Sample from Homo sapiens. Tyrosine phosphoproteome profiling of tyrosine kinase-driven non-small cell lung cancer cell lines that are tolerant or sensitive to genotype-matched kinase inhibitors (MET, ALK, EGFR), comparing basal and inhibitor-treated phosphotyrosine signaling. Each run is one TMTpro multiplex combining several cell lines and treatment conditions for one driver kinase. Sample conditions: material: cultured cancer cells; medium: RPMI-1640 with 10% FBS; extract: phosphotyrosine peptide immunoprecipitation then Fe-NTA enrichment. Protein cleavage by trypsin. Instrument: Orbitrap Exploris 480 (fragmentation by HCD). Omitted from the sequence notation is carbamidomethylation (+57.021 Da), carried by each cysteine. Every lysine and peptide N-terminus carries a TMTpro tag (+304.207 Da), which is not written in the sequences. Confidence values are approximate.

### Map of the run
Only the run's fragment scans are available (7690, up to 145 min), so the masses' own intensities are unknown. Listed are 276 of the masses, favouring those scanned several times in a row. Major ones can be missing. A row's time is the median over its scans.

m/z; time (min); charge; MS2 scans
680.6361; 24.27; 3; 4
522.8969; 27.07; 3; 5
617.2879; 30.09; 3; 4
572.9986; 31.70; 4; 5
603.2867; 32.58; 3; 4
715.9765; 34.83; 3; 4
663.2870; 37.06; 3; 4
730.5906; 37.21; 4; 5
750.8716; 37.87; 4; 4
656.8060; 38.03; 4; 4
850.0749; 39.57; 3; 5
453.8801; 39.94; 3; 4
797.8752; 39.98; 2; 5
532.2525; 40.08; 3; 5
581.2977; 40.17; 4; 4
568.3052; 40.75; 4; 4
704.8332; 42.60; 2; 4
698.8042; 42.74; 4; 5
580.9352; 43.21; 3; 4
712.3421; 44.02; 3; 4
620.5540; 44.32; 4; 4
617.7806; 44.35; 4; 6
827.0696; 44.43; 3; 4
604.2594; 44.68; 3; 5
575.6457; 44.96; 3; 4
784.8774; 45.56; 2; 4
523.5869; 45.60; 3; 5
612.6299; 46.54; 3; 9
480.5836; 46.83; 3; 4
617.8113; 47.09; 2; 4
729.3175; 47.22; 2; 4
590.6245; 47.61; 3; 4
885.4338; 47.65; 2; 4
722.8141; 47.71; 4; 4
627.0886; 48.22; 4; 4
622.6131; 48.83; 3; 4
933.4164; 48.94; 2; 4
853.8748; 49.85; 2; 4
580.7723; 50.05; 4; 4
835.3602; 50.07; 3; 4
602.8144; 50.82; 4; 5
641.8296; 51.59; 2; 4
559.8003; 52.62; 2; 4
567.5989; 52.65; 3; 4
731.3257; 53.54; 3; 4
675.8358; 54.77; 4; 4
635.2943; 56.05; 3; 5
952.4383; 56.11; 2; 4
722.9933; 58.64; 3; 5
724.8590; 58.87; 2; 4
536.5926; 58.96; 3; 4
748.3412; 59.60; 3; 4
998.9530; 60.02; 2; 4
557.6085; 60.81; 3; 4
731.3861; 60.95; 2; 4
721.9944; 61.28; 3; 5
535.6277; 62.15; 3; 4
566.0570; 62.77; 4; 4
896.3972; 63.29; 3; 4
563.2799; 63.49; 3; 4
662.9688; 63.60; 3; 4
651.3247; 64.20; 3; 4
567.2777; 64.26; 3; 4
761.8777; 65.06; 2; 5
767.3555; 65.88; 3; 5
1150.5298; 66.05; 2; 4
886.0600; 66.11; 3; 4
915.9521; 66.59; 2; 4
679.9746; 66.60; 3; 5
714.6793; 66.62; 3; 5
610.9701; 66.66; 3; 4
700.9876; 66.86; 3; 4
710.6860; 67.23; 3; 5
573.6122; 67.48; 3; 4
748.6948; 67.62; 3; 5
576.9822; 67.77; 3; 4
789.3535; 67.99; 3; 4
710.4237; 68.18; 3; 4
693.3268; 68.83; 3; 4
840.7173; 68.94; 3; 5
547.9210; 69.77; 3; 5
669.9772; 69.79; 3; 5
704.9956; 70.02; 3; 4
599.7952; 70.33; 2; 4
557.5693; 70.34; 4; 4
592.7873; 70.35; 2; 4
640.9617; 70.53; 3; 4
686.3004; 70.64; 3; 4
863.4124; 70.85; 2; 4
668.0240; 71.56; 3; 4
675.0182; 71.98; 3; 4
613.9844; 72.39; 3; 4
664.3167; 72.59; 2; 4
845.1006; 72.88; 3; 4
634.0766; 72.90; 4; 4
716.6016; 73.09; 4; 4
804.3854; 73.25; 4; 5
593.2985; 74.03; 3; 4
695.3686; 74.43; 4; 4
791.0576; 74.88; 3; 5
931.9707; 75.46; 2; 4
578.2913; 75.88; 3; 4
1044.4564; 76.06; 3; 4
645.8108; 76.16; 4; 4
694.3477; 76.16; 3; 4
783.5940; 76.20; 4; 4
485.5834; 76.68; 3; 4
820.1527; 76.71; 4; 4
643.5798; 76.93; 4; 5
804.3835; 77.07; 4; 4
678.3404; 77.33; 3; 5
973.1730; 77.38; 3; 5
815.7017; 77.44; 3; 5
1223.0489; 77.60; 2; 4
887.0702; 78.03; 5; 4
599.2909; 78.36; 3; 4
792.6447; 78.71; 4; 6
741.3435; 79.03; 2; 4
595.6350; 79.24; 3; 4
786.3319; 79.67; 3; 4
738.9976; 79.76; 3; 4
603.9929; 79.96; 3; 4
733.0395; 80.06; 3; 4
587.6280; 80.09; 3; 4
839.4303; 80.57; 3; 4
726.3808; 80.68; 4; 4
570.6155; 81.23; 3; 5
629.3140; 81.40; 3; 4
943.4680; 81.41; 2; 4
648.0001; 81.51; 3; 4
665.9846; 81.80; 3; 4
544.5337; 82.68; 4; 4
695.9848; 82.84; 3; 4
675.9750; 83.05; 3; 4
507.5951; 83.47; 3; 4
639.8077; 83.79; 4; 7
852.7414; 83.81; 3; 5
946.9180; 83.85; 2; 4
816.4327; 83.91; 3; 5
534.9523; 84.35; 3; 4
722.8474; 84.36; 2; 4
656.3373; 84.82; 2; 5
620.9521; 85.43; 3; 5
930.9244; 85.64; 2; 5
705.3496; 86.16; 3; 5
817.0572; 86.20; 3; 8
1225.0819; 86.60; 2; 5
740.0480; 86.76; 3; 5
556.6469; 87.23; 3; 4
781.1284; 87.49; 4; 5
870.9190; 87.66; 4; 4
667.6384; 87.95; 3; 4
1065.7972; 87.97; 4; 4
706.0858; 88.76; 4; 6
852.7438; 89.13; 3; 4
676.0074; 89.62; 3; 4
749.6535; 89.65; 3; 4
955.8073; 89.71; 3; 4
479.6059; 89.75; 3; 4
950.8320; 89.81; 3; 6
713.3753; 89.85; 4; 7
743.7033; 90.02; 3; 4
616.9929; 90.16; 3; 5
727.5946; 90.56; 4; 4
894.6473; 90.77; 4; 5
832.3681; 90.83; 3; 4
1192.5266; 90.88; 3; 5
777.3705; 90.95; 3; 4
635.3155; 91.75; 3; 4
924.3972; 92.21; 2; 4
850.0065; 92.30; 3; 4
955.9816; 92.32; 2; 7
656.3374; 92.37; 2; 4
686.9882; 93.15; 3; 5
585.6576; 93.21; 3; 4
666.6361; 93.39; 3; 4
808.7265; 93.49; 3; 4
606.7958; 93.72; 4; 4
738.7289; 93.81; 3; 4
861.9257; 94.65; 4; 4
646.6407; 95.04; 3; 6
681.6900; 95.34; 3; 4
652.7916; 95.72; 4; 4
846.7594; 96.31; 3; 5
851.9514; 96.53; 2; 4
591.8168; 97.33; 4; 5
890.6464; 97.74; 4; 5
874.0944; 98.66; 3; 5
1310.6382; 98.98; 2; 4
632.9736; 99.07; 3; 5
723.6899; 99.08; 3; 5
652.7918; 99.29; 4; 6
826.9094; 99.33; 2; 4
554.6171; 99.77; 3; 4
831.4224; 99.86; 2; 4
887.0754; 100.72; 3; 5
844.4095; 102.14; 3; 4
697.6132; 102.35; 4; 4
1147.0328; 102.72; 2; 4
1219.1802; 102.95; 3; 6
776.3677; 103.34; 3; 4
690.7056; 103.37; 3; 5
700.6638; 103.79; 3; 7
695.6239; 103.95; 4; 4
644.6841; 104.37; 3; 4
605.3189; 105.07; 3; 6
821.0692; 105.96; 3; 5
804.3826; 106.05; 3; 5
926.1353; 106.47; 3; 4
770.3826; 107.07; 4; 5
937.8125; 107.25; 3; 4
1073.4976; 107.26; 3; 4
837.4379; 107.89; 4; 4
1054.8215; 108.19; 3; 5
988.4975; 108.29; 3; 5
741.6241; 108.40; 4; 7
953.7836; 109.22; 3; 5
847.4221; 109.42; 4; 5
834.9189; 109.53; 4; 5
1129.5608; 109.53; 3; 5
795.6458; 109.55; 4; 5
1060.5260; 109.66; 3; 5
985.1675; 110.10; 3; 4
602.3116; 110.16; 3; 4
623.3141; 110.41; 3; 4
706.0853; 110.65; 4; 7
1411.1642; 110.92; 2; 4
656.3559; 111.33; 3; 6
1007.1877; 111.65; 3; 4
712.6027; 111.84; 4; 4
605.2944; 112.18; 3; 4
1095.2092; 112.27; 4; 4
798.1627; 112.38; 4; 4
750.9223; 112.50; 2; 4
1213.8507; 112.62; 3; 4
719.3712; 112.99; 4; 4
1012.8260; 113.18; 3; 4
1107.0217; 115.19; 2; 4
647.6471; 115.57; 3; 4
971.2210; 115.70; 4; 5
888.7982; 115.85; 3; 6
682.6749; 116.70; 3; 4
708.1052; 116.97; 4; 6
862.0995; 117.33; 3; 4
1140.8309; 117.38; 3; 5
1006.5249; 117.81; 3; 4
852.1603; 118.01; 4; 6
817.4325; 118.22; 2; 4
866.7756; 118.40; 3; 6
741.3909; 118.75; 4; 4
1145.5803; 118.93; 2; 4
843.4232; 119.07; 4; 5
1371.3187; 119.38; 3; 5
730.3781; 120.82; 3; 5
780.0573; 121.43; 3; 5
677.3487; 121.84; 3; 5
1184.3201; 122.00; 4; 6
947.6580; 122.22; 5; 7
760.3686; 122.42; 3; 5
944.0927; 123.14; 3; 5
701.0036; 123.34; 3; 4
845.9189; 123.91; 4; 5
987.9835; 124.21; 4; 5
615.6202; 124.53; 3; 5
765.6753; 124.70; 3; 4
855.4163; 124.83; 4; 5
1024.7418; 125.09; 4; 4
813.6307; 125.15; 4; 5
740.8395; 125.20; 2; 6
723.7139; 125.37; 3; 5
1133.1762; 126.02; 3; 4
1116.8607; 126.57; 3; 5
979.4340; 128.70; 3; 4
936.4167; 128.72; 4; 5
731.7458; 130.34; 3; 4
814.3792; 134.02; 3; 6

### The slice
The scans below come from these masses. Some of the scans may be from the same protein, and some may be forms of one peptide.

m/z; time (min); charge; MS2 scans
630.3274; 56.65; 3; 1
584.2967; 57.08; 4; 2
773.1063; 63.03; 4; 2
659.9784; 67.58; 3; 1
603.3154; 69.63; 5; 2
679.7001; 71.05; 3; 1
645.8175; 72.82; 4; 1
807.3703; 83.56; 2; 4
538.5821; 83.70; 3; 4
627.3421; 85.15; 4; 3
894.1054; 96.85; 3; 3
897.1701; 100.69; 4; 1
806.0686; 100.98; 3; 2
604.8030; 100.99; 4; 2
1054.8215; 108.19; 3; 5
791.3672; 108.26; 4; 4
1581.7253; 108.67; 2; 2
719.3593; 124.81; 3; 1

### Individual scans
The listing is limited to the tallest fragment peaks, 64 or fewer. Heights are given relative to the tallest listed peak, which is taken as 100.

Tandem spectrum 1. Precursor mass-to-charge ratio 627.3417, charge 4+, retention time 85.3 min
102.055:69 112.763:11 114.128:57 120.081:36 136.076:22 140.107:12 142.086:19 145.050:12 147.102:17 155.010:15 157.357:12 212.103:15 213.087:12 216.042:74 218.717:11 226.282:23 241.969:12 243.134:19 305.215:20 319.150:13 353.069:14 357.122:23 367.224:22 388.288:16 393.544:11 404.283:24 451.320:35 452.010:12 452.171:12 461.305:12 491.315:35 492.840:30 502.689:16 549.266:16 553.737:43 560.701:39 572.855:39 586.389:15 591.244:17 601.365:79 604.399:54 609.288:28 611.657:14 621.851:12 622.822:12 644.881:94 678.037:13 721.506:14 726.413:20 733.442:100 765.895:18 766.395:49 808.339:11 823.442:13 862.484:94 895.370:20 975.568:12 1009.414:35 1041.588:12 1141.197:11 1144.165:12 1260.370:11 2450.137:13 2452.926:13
Peak labels: y1+ +K = 451.32; y3++ +TK = 492.84; y4++ +C = 572.86; y5++ +G = 601.37; y6++ +S = 644.88; y7++ +Y[Phospho] = 766.40; b1+ +V = 404.28; b2+ +S = 491.32; b3+ +L = 604.40; b4+ +E = 733.44; b5+ +E = 862.48; b6+ +I = 975.57; b3-H2O+ = 586.39; int(LE) = 243.13; int(IY[Phospho]) = 357.12; immonium E = 102.06; immonium Y = 136.08; immonium Y(ph) = 216.04; cleaved tag = 305.22
Top candidate: VSLEEIY[Phospho]SGCTKK
Match confidence: 99%
Close rivals: -

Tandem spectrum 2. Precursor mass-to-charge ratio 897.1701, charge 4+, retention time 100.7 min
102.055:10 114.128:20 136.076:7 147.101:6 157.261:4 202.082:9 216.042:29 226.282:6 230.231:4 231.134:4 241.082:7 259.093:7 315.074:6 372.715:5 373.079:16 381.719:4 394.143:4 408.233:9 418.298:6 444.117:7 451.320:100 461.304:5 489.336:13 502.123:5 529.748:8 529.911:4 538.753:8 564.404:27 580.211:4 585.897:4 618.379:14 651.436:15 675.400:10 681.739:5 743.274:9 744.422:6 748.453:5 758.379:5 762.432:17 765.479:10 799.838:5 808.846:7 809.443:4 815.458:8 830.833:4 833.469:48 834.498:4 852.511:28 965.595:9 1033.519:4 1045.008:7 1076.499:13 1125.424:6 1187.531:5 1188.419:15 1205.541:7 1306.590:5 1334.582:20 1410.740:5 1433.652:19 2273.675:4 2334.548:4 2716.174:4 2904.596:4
Peak labels: y1+ +K = 451.32; y2+ +I = 564.40; y3+ +S = 651.44; y4+ +N = 765.48; y5+ +S = 852.51; y6+ +I = 965.60; y10+ = 1410.74; b1+ +L = 418.30; b2+ +A = 489.34; b3+ +E = 618.38; b4+ +G = 675.40; b5+ +S = 762.43; b6+ +A = 833.47; b7+ +Y[Phospho] = 1076.50; b8+ +E = 1205.54; b9+ +E = 1334.58; b10+ +V = 1433.65; y4-NH3+ = 748.45; y5-H2O+ = 834.50; b5-H2O+ = 744.42; b6-H2O+ = 815.46; b8-H2O+ = 1187.53; a9+ = 1306.59; int(SN) = 202.08; int(EE-H2O) = 241.08; int(EE) = 259.09; int(AY[Phospho]) = 315.07; int(Y[Phospho]E) = 373.08; int(AY[Phospho]E) = 444.12; int(Y[Phospho]EE) = 502.12; int(PTSM[Oxidation]M[Oxidation]) = 580.21; int(PTSM[Oxidation]M[Oxidation]Y) = 743.27; immonium E = 102.06; immonium Y = 136.08; immonium Y(ph) = 216.04
Top candidate: LAEGSAY[Phospho]EEVPTSM[Oxidation]M[Oxidation]YSENDISNSIK
Match confidence: 99%
Close rivals: -

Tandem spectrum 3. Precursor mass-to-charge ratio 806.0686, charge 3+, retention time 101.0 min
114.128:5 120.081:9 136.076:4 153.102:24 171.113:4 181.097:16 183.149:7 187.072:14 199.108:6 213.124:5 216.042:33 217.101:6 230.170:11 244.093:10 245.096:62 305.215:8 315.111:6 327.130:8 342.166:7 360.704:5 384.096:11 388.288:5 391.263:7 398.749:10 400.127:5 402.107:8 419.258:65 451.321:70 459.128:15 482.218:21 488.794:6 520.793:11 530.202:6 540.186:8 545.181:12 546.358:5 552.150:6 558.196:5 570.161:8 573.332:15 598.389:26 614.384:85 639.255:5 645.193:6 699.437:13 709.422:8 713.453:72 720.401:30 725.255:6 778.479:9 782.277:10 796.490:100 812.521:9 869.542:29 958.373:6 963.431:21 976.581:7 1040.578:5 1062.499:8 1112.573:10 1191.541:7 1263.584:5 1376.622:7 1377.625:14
Peak labels: y1+ +K = 451.32; y2+ +F = 598.39; y3+ +T = 699.44; y4+ +P = 796.49; y4++ = 398.75; y6+ +PM[Oxidation] = 1040.58; y6++ = 520.79; b1+ +N = 419.26; b3+ +PG = 573.33; b4+ +F = 720.40; b5+ +Y[Phospho] = 963.43; b6+ +V = 1062.50; b7+ +E = 1191.54; b9+ +AN = 1376.62; y4-H2O+ = 778.48; y6-CH4SO+ = 976.58; y6-CH4SO++ = 488.79; a1+ = 391.26; int(PGFY[Phospho]) = 545.18; immonium F = 120.08; immonium Y = 136.08; immonium Y(ph) = 216.04; cleaved tag = 305.22
Top candidate: NPGFY[Phospho]VEANPM[Oxidation]PTFK
Match confidence: 99%
Close rivals: -

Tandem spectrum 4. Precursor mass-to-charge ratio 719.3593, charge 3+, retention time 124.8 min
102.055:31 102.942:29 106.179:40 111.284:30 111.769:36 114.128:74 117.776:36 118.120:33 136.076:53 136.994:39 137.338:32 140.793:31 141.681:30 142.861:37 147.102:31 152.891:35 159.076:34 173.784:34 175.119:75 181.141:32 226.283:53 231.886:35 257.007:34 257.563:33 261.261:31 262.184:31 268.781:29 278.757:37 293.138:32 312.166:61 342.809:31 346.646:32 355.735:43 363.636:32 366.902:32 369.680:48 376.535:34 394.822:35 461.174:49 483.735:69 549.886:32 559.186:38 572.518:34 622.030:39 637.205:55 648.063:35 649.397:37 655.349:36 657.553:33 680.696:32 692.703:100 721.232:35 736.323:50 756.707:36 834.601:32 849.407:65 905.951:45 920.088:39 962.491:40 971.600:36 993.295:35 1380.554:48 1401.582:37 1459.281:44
Peak labels: y1+ +R = 175.12; y4++ +YER = 312.17; y5++ +D = 369.68; y7++ +VE = 483.74; b3+ +TY[Phospho]S = 736.32; b4+ +L = 849.41; b5+ +L = 962.49; immonium E = 102.06; immonium Y = 136.08
Top candidate: TY[Phospho]SLLLDVEDYERR
Match confidence: 99%
Close rivals: -

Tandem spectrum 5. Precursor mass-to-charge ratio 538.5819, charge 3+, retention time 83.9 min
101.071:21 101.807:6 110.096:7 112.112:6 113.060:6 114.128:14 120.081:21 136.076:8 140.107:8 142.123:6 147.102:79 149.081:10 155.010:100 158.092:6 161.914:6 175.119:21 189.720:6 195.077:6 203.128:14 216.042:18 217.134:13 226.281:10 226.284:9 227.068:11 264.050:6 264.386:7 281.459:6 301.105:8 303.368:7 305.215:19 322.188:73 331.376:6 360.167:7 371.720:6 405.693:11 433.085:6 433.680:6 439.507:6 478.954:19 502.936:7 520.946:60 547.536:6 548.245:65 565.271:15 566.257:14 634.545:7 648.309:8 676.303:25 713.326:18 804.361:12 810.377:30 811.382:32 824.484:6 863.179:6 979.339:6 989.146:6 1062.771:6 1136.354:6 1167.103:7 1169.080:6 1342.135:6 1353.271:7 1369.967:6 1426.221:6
Peak labels: y1+ +R = 175.12; y2+ +F = 322.19; y4+ +ED = 566.26; y5+ +F = 713.33; y6+ +P = 810.38; y6++ = 405.69; b1+ +Y[Phospho] = 548.25; b2+ +Q = 676.30; b3+ +Q = 804.36; y1-NH3+ = 158.09; a2+ = 648.31; immonium Q = 101.07; immonium F = 120.08; immonium Y = 136.08; immonium Y(ph) = 216.04; cleaved tag = 305.22
Top candidate: Y[Phospho]QQPFEDFR
Match confidence: 99%
Close rivals: -

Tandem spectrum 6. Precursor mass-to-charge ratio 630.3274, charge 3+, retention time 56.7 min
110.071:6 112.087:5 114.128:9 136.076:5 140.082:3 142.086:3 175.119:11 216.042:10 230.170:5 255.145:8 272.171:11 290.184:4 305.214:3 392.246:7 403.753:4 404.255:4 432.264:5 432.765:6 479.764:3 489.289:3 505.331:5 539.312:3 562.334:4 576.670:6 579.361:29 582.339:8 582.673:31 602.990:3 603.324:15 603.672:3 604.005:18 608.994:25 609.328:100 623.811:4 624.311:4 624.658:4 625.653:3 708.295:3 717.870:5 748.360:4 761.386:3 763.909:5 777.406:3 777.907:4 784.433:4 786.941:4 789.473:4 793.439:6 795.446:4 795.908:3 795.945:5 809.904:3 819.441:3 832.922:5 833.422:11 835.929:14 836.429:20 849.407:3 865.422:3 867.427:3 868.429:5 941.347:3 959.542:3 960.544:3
Peak labels: y1+ +R = 175.12; y2+ +P = 272.17; y5+ +PPL = 579.36; y5++ = 290.18; y7++ +AR = 403.75; b1+ +S = 392.25; b2+ +L = 505.33; b3+ +Y[Phospho] = 748.36; b4+ +T = 849.41; y2-NH3+ = 255.15; y5-NH3+ = 562.33; y7-NH3+ = 789.47; precursor-CH4SO+++ = 608.99; precursor-NH3+++ = 624.66; immonium R-NH3 = 112.09; immonium Y = 136.08; immonium Y(ph) = 216.04; cleaved tag = 305.21; y7++ isotope = 404.26
Top candidate: SLY[Phospho]TSM[Oxidation]ARPPLPR
Match confidence: 99%
Close rivals: -

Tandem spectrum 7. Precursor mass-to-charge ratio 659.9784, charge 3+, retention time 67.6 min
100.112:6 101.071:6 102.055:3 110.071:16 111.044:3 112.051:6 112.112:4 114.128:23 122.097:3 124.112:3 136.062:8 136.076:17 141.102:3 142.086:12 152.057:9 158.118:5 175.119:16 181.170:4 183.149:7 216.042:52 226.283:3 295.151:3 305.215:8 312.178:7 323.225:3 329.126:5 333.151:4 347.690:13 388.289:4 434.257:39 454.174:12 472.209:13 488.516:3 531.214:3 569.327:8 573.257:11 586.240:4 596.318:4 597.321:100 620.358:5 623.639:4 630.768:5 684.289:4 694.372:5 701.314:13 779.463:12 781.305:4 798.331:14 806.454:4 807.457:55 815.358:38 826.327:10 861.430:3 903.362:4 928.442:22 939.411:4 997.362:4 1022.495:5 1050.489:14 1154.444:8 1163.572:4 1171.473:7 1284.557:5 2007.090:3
Peak labels: y1+ +R = 175.12; y2+ +H = 312.18; y3+ +C = 472.21; y4+ +T = 573.26; y5+ +Q = 701.31; y6+ +N = 815.36; y7+ +I = 928.44; y8+ +Y[Phospho] = 1171.47; y8++ = 586.24; y9+ +L = 1284.56; b1+ +E = 434.26; b2+ +Y = 597.32; b3+ +P = 694.37; b4+ +L = 807.46; b5+ +Y[Phospho] = 1050.49; b6+ +I = 1163.57; y2-NH3+ = 295.15; y5-NH3+ = 684.29; y6-NH3+ = 798.33; y8-NH3+ = 1154.44; a2+ = 569.33; a4+ = 779.46; a5+ = 1022.50; int(PLY[Phospho]) = 454.17; immonium Q = 101.07; immonium E = 102.06; immonium H = 110.07; immonium Y = 136.08; immonium Y(ph) = 216.04; cleaved tag = 305.22
Top candidate: EYPLY[Phospho]INQTCHR
Match confidence: 99%
Close rivals: -

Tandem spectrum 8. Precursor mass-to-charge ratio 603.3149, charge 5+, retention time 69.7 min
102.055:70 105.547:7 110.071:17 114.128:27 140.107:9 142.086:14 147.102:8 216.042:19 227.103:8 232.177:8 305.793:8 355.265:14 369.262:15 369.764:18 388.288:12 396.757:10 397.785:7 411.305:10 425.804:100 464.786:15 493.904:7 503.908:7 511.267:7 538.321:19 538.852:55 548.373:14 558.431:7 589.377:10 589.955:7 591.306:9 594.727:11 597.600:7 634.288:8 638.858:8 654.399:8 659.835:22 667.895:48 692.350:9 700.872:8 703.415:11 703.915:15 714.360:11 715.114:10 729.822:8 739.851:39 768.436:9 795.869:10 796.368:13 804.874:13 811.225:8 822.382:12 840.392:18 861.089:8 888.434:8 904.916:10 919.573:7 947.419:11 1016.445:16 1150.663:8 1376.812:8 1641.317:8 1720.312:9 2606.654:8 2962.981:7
Peak labels: y2+ +PK = 548.37; y5++ +HSR = 464.79; y6++ +F = 538.32; y7++ +Y[Phospho] = 659.84; y8++ +C = 739.85; b1++ +K = 369.26; b2++ +L = 425.80; b4++ +PE = 538.85; b6++ +EE = 667.90; b7++ +A = 703.42; immonium E = 102.06; immonium H = 110.07; immonium Y(ph) = 216.04; b7++ isotope = 703.92
Top candidate: KLPEEEAECY[Phospho]FHSRPK
Match confidence: 99%
Close rivals: -

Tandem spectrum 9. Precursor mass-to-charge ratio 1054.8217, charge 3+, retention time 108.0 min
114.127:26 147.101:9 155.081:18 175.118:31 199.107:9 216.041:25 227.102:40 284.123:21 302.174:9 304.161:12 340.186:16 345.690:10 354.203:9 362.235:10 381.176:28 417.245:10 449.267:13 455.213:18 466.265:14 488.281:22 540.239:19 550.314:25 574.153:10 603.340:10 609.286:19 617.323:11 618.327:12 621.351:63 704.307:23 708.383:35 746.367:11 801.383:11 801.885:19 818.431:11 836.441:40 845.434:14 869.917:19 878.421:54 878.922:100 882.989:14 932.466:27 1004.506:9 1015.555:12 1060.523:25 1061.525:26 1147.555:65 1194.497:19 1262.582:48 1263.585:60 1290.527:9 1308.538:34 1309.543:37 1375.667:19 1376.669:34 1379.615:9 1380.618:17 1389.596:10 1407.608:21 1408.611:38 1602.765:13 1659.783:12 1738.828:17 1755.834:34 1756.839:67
Peak labels: y1+ +R = 175.12; y2+ +E = 304.16; y3+ +L = 417.25; y4+ +A = 488.28; y5+ +E = 617.32; y6+ +E = 746.37; y7+ +V = 845.43; y8+ +S = 932.47; y10+ +GA = 1060.52; y11+ +S = 1147.56; y12+ +D = 1262.58; y13+ +L = 1375.67; y15++ +PE = 801.38; y17+ +PG = 1755.83; y17++ = 878.42; b1+ +G = 362.24; b2+ +S = 449.27; b3+ +T = 550.31; b4+ +A = 621.35; b5+ +S = 708.38; b6+ +Q = 836.44; b8+ +Y[Phospho]D = 1194.50; b9+ +N = 1308.54; b10+ +V = 1407.61; b4-H2O+ = 603.34; b6-H2O+ = 818.43; b9-H2O+ = 1290.53; b10-H2O+ = 1389.60; a10+ = 1379.62; int(PG) = 155.08; int(PE-CO) = 199.11; int(PE) = 227.10; int(GPE) = 284.12; int(PEL) = 340.19; int(PGPE) = 381.18; int(PELD) = 455.21; int(SQY[Phospho]D) = 574.15; int(PGPELD) = 609.29; immonium Y(ph) = 216.04; y15++ isotope = 801.89; y17++ isotope = 878.92; y10+ isotope = 1061.53; y12+ isotope = 1263.59; b9+ isotope = 1309.54; y17+ isotope = 1756.84
Top candidate: GSTASQY[Phospho]DNVPGPELDSGASVEEALER
Match confidence: 99%
Close rivals: -

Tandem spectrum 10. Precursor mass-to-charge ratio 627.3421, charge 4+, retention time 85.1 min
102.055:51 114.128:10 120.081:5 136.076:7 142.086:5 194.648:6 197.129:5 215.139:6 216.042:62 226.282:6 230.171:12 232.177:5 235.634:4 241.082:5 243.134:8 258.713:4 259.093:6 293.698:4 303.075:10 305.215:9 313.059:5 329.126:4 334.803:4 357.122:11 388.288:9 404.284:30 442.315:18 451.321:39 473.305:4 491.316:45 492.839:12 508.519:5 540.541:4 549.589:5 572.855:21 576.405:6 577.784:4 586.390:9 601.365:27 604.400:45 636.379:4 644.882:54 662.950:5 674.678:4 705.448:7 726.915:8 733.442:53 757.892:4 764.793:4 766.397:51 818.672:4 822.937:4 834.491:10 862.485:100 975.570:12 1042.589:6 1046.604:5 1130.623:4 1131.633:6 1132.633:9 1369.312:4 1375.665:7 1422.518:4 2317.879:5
The same precursor as scan 1 and at about the same time. Shared peaks include that scan's b5+, b6+, y1+, y3++, y4++, y5++, y6++ and y7++.
Peak labels: y1+ +K = 451.32; y2++ +K = 442.32; y3++ +T = 492.84; y4++ +C = 572.86; y5++ +G = 601.37; y6++ +S = 644.88; y7++ +Y[Phospho] = 766.40; y8++ +I = 822.94; b1+ +V = 404.28; b2+ +S = 491.32; b3+ +L = 604.40; b4+ +E = 733.44; b5+ +E = 862.49; b6+ +I = 975.57; b2-H2O+ = 473.31; b3-H2O+ = 586.39; a3+ = 576.41; a4+ = 705.45; a5+ = 834.49; int(LE-CO) = 215.14; int(EE-H2O) = 241.08; int(LE) = 243.13; int(EE) = 259.09; int(IY[Phospho]-CO) = 329.13; int(IY[Phospho]) = 357.12; immonium E = 102.06; immonium Y = 136.08; immonium Y(ph) = 216.04; cleaved tag = 305.22
Top candidate: VSLEEIY[Phospho]SGCTKK
Match confidence: 99%
Close rivals: -

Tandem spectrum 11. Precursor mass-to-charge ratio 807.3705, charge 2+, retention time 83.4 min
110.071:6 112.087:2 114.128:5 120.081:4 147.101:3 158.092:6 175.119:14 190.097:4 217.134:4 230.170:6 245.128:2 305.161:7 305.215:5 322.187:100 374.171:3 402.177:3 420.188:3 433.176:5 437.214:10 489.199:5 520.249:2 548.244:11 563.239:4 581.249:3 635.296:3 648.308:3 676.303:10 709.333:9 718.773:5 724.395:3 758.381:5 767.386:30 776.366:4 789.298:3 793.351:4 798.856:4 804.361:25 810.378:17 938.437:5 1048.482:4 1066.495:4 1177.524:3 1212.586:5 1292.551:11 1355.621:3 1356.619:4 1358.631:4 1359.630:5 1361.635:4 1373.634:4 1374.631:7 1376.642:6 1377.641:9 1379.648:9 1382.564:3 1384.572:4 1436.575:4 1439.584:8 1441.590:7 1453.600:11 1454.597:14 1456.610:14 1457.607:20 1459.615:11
Same neutral mass as scan 5, in a different charge state and at about the same time. The peaks in common include that scan's b1+, b2+, b3+, y1+, y2+ and y6+.
Peak labels: y1+ +R = 175.12; y2+ +F = 322.19; y3+ +D = 437.21; y6+ +PFE = 810.38; y7+ +Q = 938.44; y8+ +Q = 1066.50; b1+ +Y[Phospho] = 548.24; b2+ +Q = 676.30; b3+ +Q = 804.36; b5+ +PF = 1048.48; b6+ +E = 1177.52; b7+ +D = 1292.55; y1-NH3+ = 158.09; y2-NH3+ = 305.16; y3-NH3+ = 420.19; y6-NH3+ = 793.35; a1+ = 520.25; a2+ = 648.31; a3+ = 776.37; precursor-H3PO4++ = 758.38; precursor-NH3++ = 798.86; int(PF-CO) = 217.13; int(PF) = 245.13; int(PFE) = 374.17; int(PFED) = 489.20; immonium R-NH3 = 112.09; immonium F = 120.08; cleaved tag = 305.22
Top candidate: Y[Phospho]QQPFEDFR
Match confidence: 99%
Close rivals: -

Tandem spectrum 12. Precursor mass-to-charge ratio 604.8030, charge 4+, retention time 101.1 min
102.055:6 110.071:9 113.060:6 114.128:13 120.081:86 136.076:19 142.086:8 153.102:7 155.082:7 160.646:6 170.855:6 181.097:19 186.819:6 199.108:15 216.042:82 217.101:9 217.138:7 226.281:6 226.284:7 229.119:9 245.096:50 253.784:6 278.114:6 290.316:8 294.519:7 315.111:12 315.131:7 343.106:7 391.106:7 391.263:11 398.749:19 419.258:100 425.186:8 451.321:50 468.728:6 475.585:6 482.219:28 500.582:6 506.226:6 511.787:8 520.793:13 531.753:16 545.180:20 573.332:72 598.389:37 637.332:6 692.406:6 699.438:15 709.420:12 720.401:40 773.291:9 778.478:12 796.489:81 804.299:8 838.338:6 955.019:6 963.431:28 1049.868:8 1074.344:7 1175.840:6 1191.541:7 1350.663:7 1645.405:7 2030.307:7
The same neutral mass as scan 3, at another charge and at about the same time. The peaks in common include scan 3's b5+, b7+, y1+, y2+, y3+, y4+, y4++ and y6++.
Peak labels: y1+ +K = 451.32; y2+ +F = 598.39; y3+ +T = 699.44; y4+ +P = 796.49; y4++ = 398.75; y6++ +PM[Oxidation] = 520.79; b1+ +N = 419.26; b3+ +PG = 573.33; b4+ +F = 720.40; b5+ +Y[Phospho] = 963.43; b7+ +VE = 1191.54; y4-H2O+ = 778.48; y6-H2O++ = 511.79; a1+ = 391.26; a4+ = 692.41; int(PG) = 155.08; int(PT-H2O) = 181.10; int(PT) = 199.11; int(PM[Oxidation]-CO) = 217.10; int(VE) = 229.12; int(PM[Oxidation]) = 245.10; int(Y[Phospho]V-CO) = 315.11; int(EAN) = 315.13; int(Y[Phospho]V) = 343.11; int(FY[Phospho]) = 391.11; int(PGFY[Phospho]) = 545.18; int(PGFY[Phospho]VE) = 773.29; immonium E = 102.06; immonium F = 120.08; immonium Y = 136.08; immonium Y(ph) = 216.04
Top candidate: NPGFY[Phospho]VEANPM[Oxidation]PTFK
Match confidence: 99%
Close rivals: -

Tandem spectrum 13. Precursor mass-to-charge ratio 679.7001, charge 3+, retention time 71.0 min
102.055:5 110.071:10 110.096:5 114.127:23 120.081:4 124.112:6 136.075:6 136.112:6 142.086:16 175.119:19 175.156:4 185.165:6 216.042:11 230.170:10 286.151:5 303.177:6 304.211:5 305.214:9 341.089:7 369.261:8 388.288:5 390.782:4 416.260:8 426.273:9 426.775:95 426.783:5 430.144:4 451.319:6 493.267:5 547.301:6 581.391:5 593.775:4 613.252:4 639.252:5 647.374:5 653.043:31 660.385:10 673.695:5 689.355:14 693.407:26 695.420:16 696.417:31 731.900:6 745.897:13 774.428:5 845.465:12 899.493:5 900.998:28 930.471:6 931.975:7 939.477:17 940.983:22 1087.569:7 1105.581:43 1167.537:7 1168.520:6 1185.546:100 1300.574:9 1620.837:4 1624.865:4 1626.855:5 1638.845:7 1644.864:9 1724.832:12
Peak labels: y1+ +R = 175.12; y2+ +Q = 303.18; y3+ +L = 416.26; y4+ +M = 547.30; y5+ +L = 660.39; y6+ +N = 774.43; y7+ +A = 845.47; y9+ +PY[Phospho] = 1185.55; y10+ +D = 1300.57; b1++ +K = 369.26; b2++ +D = 426.78; b6++ = 689.36; b7++ +L = 745.90; y2-NH3+ = 286.15; y9-NH3+ = 1168.52; precursor-H2O+++ = 673.70; int(PY[Phospho]) = 341.09; int(PY[Phospho]ANL) = 639.25; immonium Y = 136.08; immonium Y(ph) = 216.04; cleaved tag = 305.21
Top candidate: KDPY[Phospho]ANLMLQR
Match confidence: 99%
Close rivals: -

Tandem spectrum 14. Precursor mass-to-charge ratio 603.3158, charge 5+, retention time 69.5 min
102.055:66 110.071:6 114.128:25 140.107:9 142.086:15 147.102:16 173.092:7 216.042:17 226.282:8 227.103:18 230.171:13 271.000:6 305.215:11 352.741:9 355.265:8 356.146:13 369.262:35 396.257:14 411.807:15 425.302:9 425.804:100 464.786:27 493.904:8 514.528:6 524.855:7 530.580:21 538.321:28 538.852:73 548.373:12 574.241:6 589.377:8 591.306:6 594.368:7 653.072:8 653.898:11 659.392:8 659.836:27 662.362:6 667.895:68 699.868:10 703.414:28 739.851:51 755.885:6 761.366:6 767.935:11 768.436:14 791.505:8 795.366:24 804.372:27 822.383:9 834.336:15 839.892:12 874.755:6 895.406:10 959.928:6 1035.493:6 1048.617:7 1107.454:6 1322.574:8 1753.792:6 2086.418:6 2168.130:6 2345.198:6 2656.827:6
Same precursor as scan 8 and at about the same time. Shared peaks include that scan's b4++, b6++, b7++, y2+, y5++, y6++, y7++ and y8++.
Peak labels: y2+ +PK = 548.37; y3++ +R = 352.74; y4+ +S = 791.51; y4++ = 396.26; y5++ +H = 464.79; y6++ +F = 538.32; y7++ +Y[Phospho] = 659.84; y8++ +C = 739.85; y9++ +E = 804.37; y10++ +A = 839.89; b1++ +K = 369.26; b2++ +L = 425.80; b4++ +PE = 538.85; b6++ +EE = 667.90; b7++ +A = 703.41; b8++ +E = 767.94; y9-H2O++ = 795.37; y11-H2O++ = 895.41; y12-H2O++ = 959.93; b5-H2O++ = 594.37; int(PE) = 227.10; int(PEE) = 356.15; immonium E = 102.06; immonium H = 110.07; immonium Y(ph) = 216.04; cleaved tag = 305.22; b8++ isotope = 768.44
Top candidate: KLPEEEAECY[Phospho]FHSRPK
Match confidence: 99%
Close rivals: -

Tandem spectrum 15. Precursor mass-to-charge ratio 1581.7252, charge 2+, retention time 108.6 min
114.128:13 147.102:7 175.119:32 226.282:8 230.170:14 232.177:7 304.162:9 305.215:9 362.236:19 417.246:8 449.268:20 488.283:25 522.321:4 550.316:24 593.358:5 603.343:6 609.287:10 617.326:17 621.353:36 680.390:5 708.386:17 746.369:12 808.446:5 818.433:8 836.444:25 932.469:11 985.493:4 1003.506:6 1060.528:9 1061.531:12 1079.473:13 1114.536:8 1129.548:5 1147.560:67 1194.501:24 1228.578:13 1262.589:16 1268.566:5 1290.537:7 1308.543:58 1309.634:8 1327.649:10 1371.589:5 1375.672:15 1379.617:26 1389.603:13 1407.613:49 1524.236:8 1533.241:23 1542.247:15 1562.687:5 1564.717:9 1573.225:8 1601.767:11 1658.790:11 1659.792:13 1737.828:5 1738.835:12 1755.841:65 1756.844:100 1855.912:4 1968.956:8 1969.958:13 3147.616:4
The same neutral mass as scan 9, at another charge. The peaks in common include scan 9's y5+, y6+, y8+, y10+, y11+, y12+, y13+ and y17+.
Peak labels: y1+ +R = 175.12; y2+ +E = 304.16; y3+ +L = 417.25; y4+ +A = 488.28; y5+ +E = 617.33; y6+ +E = 746.37; y8+ +SV = 932.47; y9+ +A = 1003.51; y10+ +G = 1060.53; y11+ +S = 1147.56; y12+ +D = 1262.59; y13+ +L = 1375.67; y15+ +PE = 1601.77; y16+ +G = 1658.79; y17+ +P = 1755.84; y19+ +NV = 1968.96; b1+ +G = 362.24; b2+ +S = 449.27; b3+ +T = 550.32; b4+ +A = 621.35; b5+ +S = 708.39; b6+ +Q = 836.44; b7+ +Y[Phospho] = 1079.47; b8+ +D = 1194.50; b9+ +N = 1308.54; b10+ +V = 1407.61; y9-H2O+ = 985.49; y11-H2O+ = 1129.55; y17-H2O+ = 1737.83; b4-H2O+ = 603.34; b6-H2O+ = 818.43; b9-H2O+ = 1290.54; b10-H2O+ = 1389.60; a3+ = 522.32; a4+ = 593.36; a5+ = 680.39; a6+ = 808.45; a10+ = 1379.62; precursor-NH3++ = 1573.23; int(PGPELD) = 609.29; cleaved tag = 305.22; y10+ isotope = 1061.53; y16+ isotope = 1659.79; y17+ isotope = 1756.84; y19+ isotope = 1969.96
Top candidate: GSTASQY[Phospho]DNVPGPELDSGASVEEALER
Match confidence: 99%
Close rivals: -

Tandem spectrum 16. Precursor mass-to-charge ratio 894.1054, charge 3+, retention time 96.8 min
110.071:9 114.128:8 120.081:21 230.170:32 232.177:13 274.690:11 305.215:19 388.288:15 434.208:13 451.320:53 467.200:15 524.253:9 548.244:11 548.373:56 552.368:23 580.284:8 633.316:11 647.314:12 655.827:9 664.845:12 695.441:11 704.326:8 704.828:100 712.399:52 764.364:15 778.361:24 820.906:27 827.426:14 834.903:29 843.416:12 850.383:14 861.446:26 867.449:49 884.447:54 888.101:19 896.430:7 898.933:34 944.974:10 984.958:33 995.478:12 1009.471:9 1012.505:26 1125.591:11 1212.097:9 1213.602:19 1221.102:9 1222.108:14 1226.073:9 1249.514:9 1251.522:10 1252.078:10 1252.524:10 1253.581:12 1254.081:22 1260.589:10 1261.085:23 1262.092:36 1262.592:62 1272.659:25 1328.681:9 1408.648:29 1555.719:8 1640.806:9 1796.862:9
Peak labels: y1+ +K = 451.32; y2+ +T = 552.37; y3+ +C = 712.40; y4+ +D = 827.43; y5+ +G = 884.45; y6+ +Q = 1012.51; y7+ +L = 1125.59; y8+ +F = 1272.66; b1+ +Y[Phospho] = 548.24; b3++ +YR = 434.21; b7++ = 647.31; b8+ +D = 1408.65; b8++ = 704.83; b9+ +F = 1555.72; b9++ = 778.36; b10++ +L = 834.90; b11+ +Q = 1796.86; b11++ = 898.93; b13++ +GD = 984.96; y6-NH3+ = 995.48; b3-NH3+ = 850.38; b5-H2O++ = 524.25; precursor-H3PO4+++ = 861.45; precursor-H2O+++ = 888.10; immonium F = 120.08; cleaved tag = 305.22
Top candidate: Y[Phospho]YRPTEVDFLQGDCTK
Match confidence: 80%
Close rivals: YY[Phospho]RPTEVDFLQGDCTK [20%]
The site of the modification is ambiguous.

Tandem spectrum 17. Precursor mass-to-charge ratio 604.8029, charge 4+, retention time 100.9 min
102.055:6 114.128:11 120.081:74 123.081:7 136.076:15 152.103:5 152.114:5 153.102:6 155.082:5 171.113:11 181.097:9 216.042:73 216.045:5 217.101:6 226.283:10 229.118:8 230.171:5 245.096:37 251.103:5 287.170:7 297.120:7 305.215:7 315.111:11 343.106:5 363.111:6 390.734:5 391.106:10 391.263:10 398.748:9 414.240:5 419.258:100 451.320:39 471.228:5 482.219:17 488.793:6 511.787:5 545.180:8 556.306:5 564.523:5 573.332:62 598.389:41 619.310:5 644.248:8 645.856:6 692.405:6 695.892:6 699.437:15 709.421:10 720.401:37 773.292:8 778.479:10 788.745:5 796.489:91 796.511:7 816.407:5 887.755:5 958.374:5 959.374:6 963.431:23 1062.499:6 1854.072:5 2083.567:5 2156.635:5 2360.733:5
The same precursor as scan 12 and at about the same time. The peaks in common include scan 12's b3+, b4+, b5+, y1+, y2+, y3+, y4+ and y4++.
Peak labels: y1+ +K = 451.32; y2+ +F = 598.39; y3+ +T = 699.44; y4+ +P = 796.49; y4++ = 398.75; b1+ +N = 419.26; b3+ +PG = 573.33; b4+ +F = 720.40; b5+ +Y[Phospho] = 963.43; b6+ +V = 1062.50; y4-H2O+ = 778.48; y6-H2O++ = 511.79; b3-NH3+ = 556.31; a1+ = 391.26; a4+ = 692.41; int(PG) = 155.08; int(PM[Oxidation]-CO) = 217.10; int(VE) = 229.12; int(PM[Oxidation]) = 245.10; int(Y[Phospho]V-CO) = 315.11; int(Y[Phospho]V) = 343.11; int(FY[Phospho]-CO) = 363.11; int(FY[Phospho]) = 391.11; int(PGFY[Phospho]) = 545.18; int(PGFY[Phospho]V) = 644.25; int(PGFY[Phospho]VE) = 773.29; immonium E = 102.06; immonium F = 120.08; immonium Y = 136.08; immonium Y(ph) = 216.04; cleaved tag = 305.22
Top candidate: NPGFY[Phospho]VEANPM[Oxidation]PTFK
Match confidence: 99%
Close rivals: -

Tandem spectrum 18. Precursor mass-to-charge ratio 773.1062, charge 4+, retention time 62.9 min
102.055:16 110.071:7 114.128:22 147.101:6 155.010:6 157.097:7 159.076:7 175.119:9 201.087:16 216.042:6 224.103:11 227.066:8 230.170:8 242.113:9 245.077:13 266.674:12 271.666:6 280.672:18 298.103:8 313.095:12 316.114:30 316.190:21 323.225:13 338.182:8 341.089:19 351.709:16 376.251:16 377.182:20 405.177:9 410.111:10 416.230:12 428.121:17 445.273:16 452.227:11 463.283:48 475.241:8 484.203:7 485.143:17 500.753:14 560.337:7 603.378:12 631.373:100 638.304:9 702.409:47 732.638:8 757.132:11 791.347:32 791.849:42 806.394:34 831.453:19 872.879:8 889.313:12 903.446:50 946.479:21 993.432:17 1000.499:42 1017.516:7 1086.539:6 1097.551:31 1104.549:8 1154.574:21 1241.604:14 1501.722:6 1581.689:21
Peak labels: y1+ +R = 175.12; y2+ +Y = 338.18; y3+ +H = 475.24; y4+ +Y = 638.30; y6+ +PA = 806.39; y7+ +P = 903.45; y7++ = 452.23; y8+ +P = 1000.50; y8++ = 500.75; y9+ +P = 1097.55; y10+ +G = 1154.57; y11+ +S = 1241.60; y13+ +PY[Phospho] = 1581.69; y13++ = 791.35; y14++ +Y = 872.88; y17++ +PSG = 993.43; b1+ +A = 376.25; b2+ +S = 463.28; b3+ +P = 560.34; b4+ +A = 631.37; b5+ +A = 702.41; b6+ +E = 831.45; b7+ +D = 946.48; b8+ +A = 1017.52; b9+ +S = 1104.55; b2-H2O+ = 445.27; b9-H2O+ = 1086.54; a4+ = 603.38; int(AS) = 159.08; int(AE) = 201.09; int(PSG-H2O) = 224.10; int(ED-H2O) = 227.07; int(PSG) = 242.11; int(ED) = 245.08; int(AED-H2O) = 298.10; int(PY[Phospho]-CO) = 313.10; int(AED) = 316.11; int(PY[Phospho]) = 341.09; int(PSGY) = 405.18; int(PY[Phospho]S-H2O) = 410.11; int(PY[Phospho]S) = 428.12; int(PAAED) = 484.20; int(PY[Phospho]SG) = 485.14; immonium E = 102.06; immonium H = 110.07; immonium Y(ph) = 216.04; y13++ isotope = 791.85
Top candidate: ASPAAEDASPSGYPY[Phospho]SGPPPPAYHYR
Match confidence: 95%
Close rivals: ASPAAEDASPSGY[Phospho]PYSGPPPPAYHYR [5%]
The site of the modification is ambiguous.

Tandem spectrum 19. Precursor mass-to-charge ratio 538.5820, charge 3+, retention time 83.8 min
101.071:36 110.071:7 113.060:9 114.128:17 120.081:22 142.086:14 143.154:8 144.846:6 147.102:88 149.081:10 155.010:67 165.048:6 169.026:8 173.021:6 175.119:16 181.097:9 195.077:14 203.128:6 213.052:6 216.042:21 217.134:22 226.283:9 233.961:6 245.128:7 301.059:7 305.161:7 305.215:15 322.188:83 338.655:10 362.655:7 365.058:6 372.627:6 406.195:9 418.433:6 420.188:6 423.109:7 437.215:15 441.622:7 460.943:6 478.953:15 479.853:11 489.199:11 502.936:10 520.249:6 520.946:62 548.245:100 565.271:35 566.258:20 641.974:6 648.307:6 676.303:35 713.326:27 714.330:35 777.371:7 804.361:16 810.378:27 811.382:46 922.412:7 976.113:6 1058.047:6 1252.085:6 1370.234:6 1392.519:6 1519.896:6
Same precursor as scan 5 and at about the same time. Recurring here: that scan's b1+, b2+, b3+, y1+, y2+, y4+, y5+ and y6+.
Peak labels: y1+ +R = 175.12; y2+ +F = 322.19; y3+ +D = 437.22; y4+ +E = 566.26; y5+ +F = 713.33; y6+ +P = 810.38; b1+ +Y[Phospho] = 548.25; b2+ +Q = 676.30; b3+ +Q = 804.36; y2-NH3+ = 305.16; y3-NH3+ = 420.19; a1+ = 520.25; a2+ = 648.31; int(PFED) = 489.20; immonium Q = 101.07; immonium F = 120.08; immonium Y(ph) = 216.04; cleaved tag = 305.22
Top candidate: Y[Phospho]QQPFEDFR
Match confidence: 99%
Close rivals: -

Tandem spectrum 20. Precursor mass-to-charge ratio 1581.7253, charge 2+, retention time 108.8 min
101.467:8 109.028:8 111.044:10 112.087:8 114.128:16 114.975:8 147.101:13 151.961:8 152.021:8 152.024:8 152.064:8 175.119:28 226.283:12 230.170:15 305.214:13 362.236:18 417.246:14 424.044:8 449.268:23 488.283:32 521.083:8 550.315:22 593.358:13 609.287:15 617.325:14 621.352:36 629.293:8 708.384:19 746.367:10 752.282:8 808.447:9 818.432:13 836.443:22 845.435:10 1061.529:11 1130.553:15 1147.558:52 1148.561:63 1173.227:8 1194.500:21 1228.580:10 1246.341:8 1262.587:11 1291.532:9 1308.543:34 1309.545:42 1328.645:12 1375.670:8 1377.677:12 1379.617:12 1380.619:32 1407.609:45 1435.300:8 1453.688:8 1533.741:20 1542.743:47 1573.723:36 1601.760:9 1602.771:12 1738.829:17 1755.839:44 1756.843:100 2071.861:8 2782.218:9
Same precursor as scan 15 and at about the same time. Recurring here: that scan's y4+, y5+, y6+, y11+, y12+, y13+, y15+ and y17+.
Peak labels: y1+ +R = 175.12; y3+ +LE = 417.25; y4+ +A = 488.28; y5+ +E = 617.33; y6+ +E = 746.37; y7+ +V = 845.44; y11+ = 1147.56; y12+ +D = 1262.59; y13+ +L = 1375.67; y15+ +PE = 1601.76; y17+ +PG = 1755.84; b1+ +G = 362.24; b2+ +S = 449.27; b3+ +T = 550.32; b4+ +A = 621.35; b5+ +S = 708.38; b6+ +Q = 836.44; b8+ +Y[Phospho]D = 1194.50; b9+ +N = 1308.54; b10+ +V = 1407.61; b6-H2O+ = 818.43; a4+ = 593.36; a6+ = 808.45; a10+ = 1379.62; int(PGPELD) = 609.29; immonium R-NH3 = 112.09; cleaved tag = 305.21; y11+ isotope = 1148.56; b9+ isotope = 1309.55; y15+ isotope = 1602.77
Top candidate: GSTASQY[Phospho]DNVPGPELDSGASVEEALER
Match confidence: 99%
Close rivals: -

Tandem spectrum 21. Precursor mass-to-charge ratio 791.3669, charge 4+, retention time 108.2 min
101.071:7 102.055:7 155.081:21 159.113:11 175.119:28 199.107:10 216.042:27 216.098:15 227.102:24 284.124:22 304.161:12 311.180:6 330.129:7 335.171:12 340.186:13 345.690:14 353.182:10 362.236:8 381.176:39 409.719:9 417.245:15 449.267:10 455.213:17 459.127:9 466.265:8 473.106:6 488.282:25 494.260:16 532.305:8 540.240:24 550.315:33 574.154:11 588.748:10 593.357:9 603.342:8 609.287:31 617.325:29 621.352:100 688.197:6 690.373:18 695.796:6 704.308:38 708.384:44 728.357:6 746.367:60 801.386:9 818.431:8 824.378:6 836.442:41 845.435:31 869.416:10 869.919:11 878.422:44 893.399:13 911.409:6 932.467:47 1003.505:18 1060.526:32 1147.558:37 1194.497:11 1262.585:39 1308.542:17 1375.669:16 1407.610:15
Same neutral mass as scan 20, in a different charge state. The peaks in common include that scan's y3+, y4+, y5+, y6+, y7+, y11+, y12+ and y13+.
Peak labels: y1+ +R = 175.12; y2+ +E = 304.16; y3+ +L = 417.25; y4+ +A = 488.28; y5+ +E = 617.33; y6+ +E = 746.37; y7+ +V = 845.44; y8+ +S = 932.47; y9+ +A = 1003.51; y10+ +G = 1060.53; y11+ +S = 1147.56; y12+ +D = 1262.59; y13+ +L = 1375.67; y15++ +PE = 801.39; y17++ +PG = 878.42; b1+ +G = 362.24; b2+ +S = 449.27; b3+ +T = 550.32; b4+ +A = 621.35; b5+ +S = 708.38; b6+ +Q = 836.44; b8+ +Y[Phospho]D = 1194.50; b9+ +N = 1308.54; b10+ +V = 1407.61; y6-H2O+ = 728.36; y17-H2O++ = 869.42; b3-H2O+ = 532.31; b4-H2O+ = 603.34; b5-H2O+ = 690.37; b6-H2O+ = 818.43; a4+ = 593.36; int(PG) = 155.08; int(PE-CO) = 199.11; int(SQ) = 216.10; int(PE) = 227.10; int(GPE) = 284.12; int(EEA) = 330.13; int(PEL) = 340.19; int(PGPE) = 381.18; int(PELD) = 455.21; int(SQY[Phospho]) = 459.13; int(Y[Phospho]DN) = 473.11; int(PGPEL) = 494.26; int(SQY[Phospho]D) = 574.15; int(PGPELD) = 609.29; immonium Q = 101.07; immonium E = 102.06; immonium Y(ph) = 216.04; y17-H2O++ isotope = 869.92
Top candidate: GSTASQY[Phospho]DNVPGPELDSGASVEEALER
Match confidence: 99%
Close rivals: -

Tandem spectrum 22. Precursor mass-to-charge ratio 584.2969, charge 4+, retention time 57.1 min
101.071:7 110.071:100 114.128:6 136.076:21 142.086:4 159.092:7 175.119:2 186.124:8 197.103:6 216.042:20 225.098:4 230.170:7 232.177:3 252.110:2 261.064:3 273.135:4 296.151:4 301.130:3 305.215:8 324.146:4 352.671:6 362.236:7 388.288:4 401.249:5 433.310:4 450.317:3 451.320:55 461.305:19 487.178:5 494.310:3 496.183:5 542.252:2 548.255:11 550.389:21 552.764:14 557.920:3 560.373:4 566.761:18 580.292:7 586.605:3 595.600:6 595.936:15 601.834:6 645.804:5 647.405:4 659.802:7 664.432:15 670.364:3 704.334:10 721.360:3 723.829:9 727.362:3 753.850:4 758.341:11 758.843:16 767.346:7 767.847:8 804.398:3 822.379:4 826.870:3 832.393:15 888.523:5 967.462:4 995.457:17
Peak labels: y1+ +K = 451.32; y2+ +V = 550.39; y3+ +N = 664.43; y4++ +H = 401.25; y5+ +S = 888.52; y7++ +WQ = 601.83; y8++ +H = 670.36; b1+ +G = 362.24; b2+ +V = 461.31; b3+ +Y[Phospho] = 704.33; b4+ +Q = 832.39; b5+ +Y = 995.46; b6++ +H = 566.76; b7++ +W = 659.80; b8++ +Q = 723.83; b9++ +S = 767.35; b11+++ +HN = 595.60; y3-NH3+ = 647.41; b9-H2O++ = 758.34; b10-H2O++ = 826.87; a2+ = 433.31; a4+ = 804.40; a5+ = 967.46; int(SH-CO) = 197.10; int(SH) = 225.10; int(HN) = 252.11; int(YH-CO) = 273.14; int(HW-CO) = 296.15; int(YH) = 301.13; int(HW) = 324.15; immonium Q = 101.07; immonium H = 110.07; immonium Y = 136.08; immonium W = 159.09; immonium Y(ph) = 216.04; cleaved tag = 305.22; b9-H2O++ isotope = 758.84; b9++ isotope = 767.85
Top candidate: GVY[Phospho]QYHWQSHNVK
Match confidence: 99%
Close rivals: -

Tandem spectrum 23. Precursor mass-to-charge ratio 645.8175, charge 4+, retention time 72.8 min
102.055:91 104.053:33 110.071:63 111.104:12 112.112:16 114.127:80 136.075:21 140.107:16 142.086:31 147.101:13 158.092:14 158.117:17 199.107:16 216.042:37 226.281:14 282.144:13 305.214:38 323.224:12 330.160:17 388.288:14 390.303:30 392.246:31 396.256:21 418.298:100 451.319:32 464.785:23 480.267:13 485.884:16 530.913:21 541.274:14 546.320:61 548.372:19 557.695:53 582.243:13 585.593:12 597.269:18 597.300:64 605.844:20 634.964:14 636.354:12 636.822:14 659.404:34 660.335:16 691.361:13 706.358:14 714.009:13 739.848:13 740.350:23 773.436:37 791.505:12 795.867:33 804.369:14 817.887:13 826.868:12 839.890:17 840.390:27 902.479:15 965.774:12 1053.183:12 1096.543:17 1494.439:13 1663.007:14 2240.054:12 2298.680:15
Compared with scan 8, the neutral mass is about 432.30 Da lighter. Shared peaks include scan 8's y2+, y5++ and y8++.
Peak labels: y1+ +K = 451.32; y2+ +P = 548.37; y4+ +SR = 791.51; y4++ = 396.26; y5++ +H = 464.79; y8++ +CY[Phospho]F = 739.85; y9++ +E = 804.37; y10++ +A = 839.89; b1+ +L = 418.30; b4+ +PEE = 773.44; b5+ +E = 902.48; a1+ = 390.30; immonium E = 102.06; immonium H = 110.07; immonium Y = 136.08; immonium Y(ph) = 216.04; cleaved tag = 305.21; y8++ isotope = 740.35; y10++ isotope = 840.39
Top candidate: LPEEEAECY[Phospho]FHSRPK
Match confidence: 99%
Close rivals: -

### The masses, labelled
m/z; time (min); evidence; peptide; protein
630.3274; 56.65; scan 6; SLY[Phospho]TSM[Oxidation]ARPPLPR; MYO1E
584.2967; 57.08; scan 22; GVY[Phospho]QYHWQSHNVK; MYO1E
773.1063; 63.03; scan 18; ASPAAEDASPSGYPY[Phospho]SGPPPPAYHYR (site uncertain); USP6NL
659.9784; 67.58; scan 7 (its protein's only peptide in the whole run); EYPLY[Phospho]INQTCHR; NMI (rests on one peptide)
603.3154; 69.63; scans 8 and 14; KLPEEEAECY[Phospho]FHSRPK; PNPO
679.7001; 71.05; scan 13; KDPY[Phospho]ANLMLQR; PATL1
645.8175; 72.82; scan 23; LPEEEAECY[Phospho]FHSRPK; PNPO
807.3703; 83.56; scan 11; Y[Phospho]QQPFEDFR; PLCG1
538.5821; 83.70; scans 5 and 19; Y[Phospho]QQPFEDFR; PLCG1
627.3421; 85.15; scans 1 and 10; VSLEEIY[Phospho]SGCTKK; DNAJB1
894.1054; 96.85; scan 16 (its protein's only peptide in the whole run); Y[Phospho]YRPTEVDFLQGDCTK (site uncertain); GMDS (rests on one peptide)
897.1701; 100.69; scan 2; LAEGSAY[Phospho]EEVPTSM[Oxidation]M[Oxidation]YSENDISNSIK; PLCG1
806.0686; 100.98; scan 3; NPGFY[Phospho]VEANPM[Oxidation]PTFK; PLCG1
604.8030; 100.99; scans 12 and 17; NPGFY[Phospho]VEANPM[Oxidation]PTFK; PLCG1
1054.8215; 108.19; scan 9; GSTASQY[Phospho]DNVPGPELDSGASVEEALER; USP6NL
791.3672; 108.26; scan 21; GSTASQY[Phospho]DNVPGPELDSGASVEEALER; USP6NL
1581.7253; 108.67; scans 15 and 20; GSTASQY[Phospho]DNVPGPELDSGASVEEALER; USP6NL
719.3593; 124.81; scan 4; TY[Phospho]SLLLDVEDYERR; PATL1

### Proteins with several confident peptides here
- Scans 2, 3, 5, 11, 12, 17 and 19: 3 peptides of 1-phosphatidylinositol 4,5-bisphosphate phosphodiesterase gamma-1 (PLCG1, P19174). These scans cover residues 466-491, 779-793 and 1253-1261 of its 1290 residues.
- Scans 4 and 13: 2 peptides of Protein PAT1 homolog 1 (PATL1, Q86TB9). These scans cover residues 398-408 and 529-542 of its 770 residues.
- Scans 6 and 22: 2 peptides of Unconventional myosin-Ie (MYO1E, Q12965). These scans cover residues 5-17 and 987-999 of its 1108 residues.
- Scans 8, 14 and 23: 2 peptides of Pyridoxine-5'-phosphate oxidase (PNPO, Q9NVS9). These scans cover residues 148-163 of its 261 residues.
- Scans 9, 15, 18, 20 and 21: 2 peptides of USP6 N-terminal-like protein (USP6NL, Q92738). These scans cover residues 545-571 and 790-815 of its 828 residues.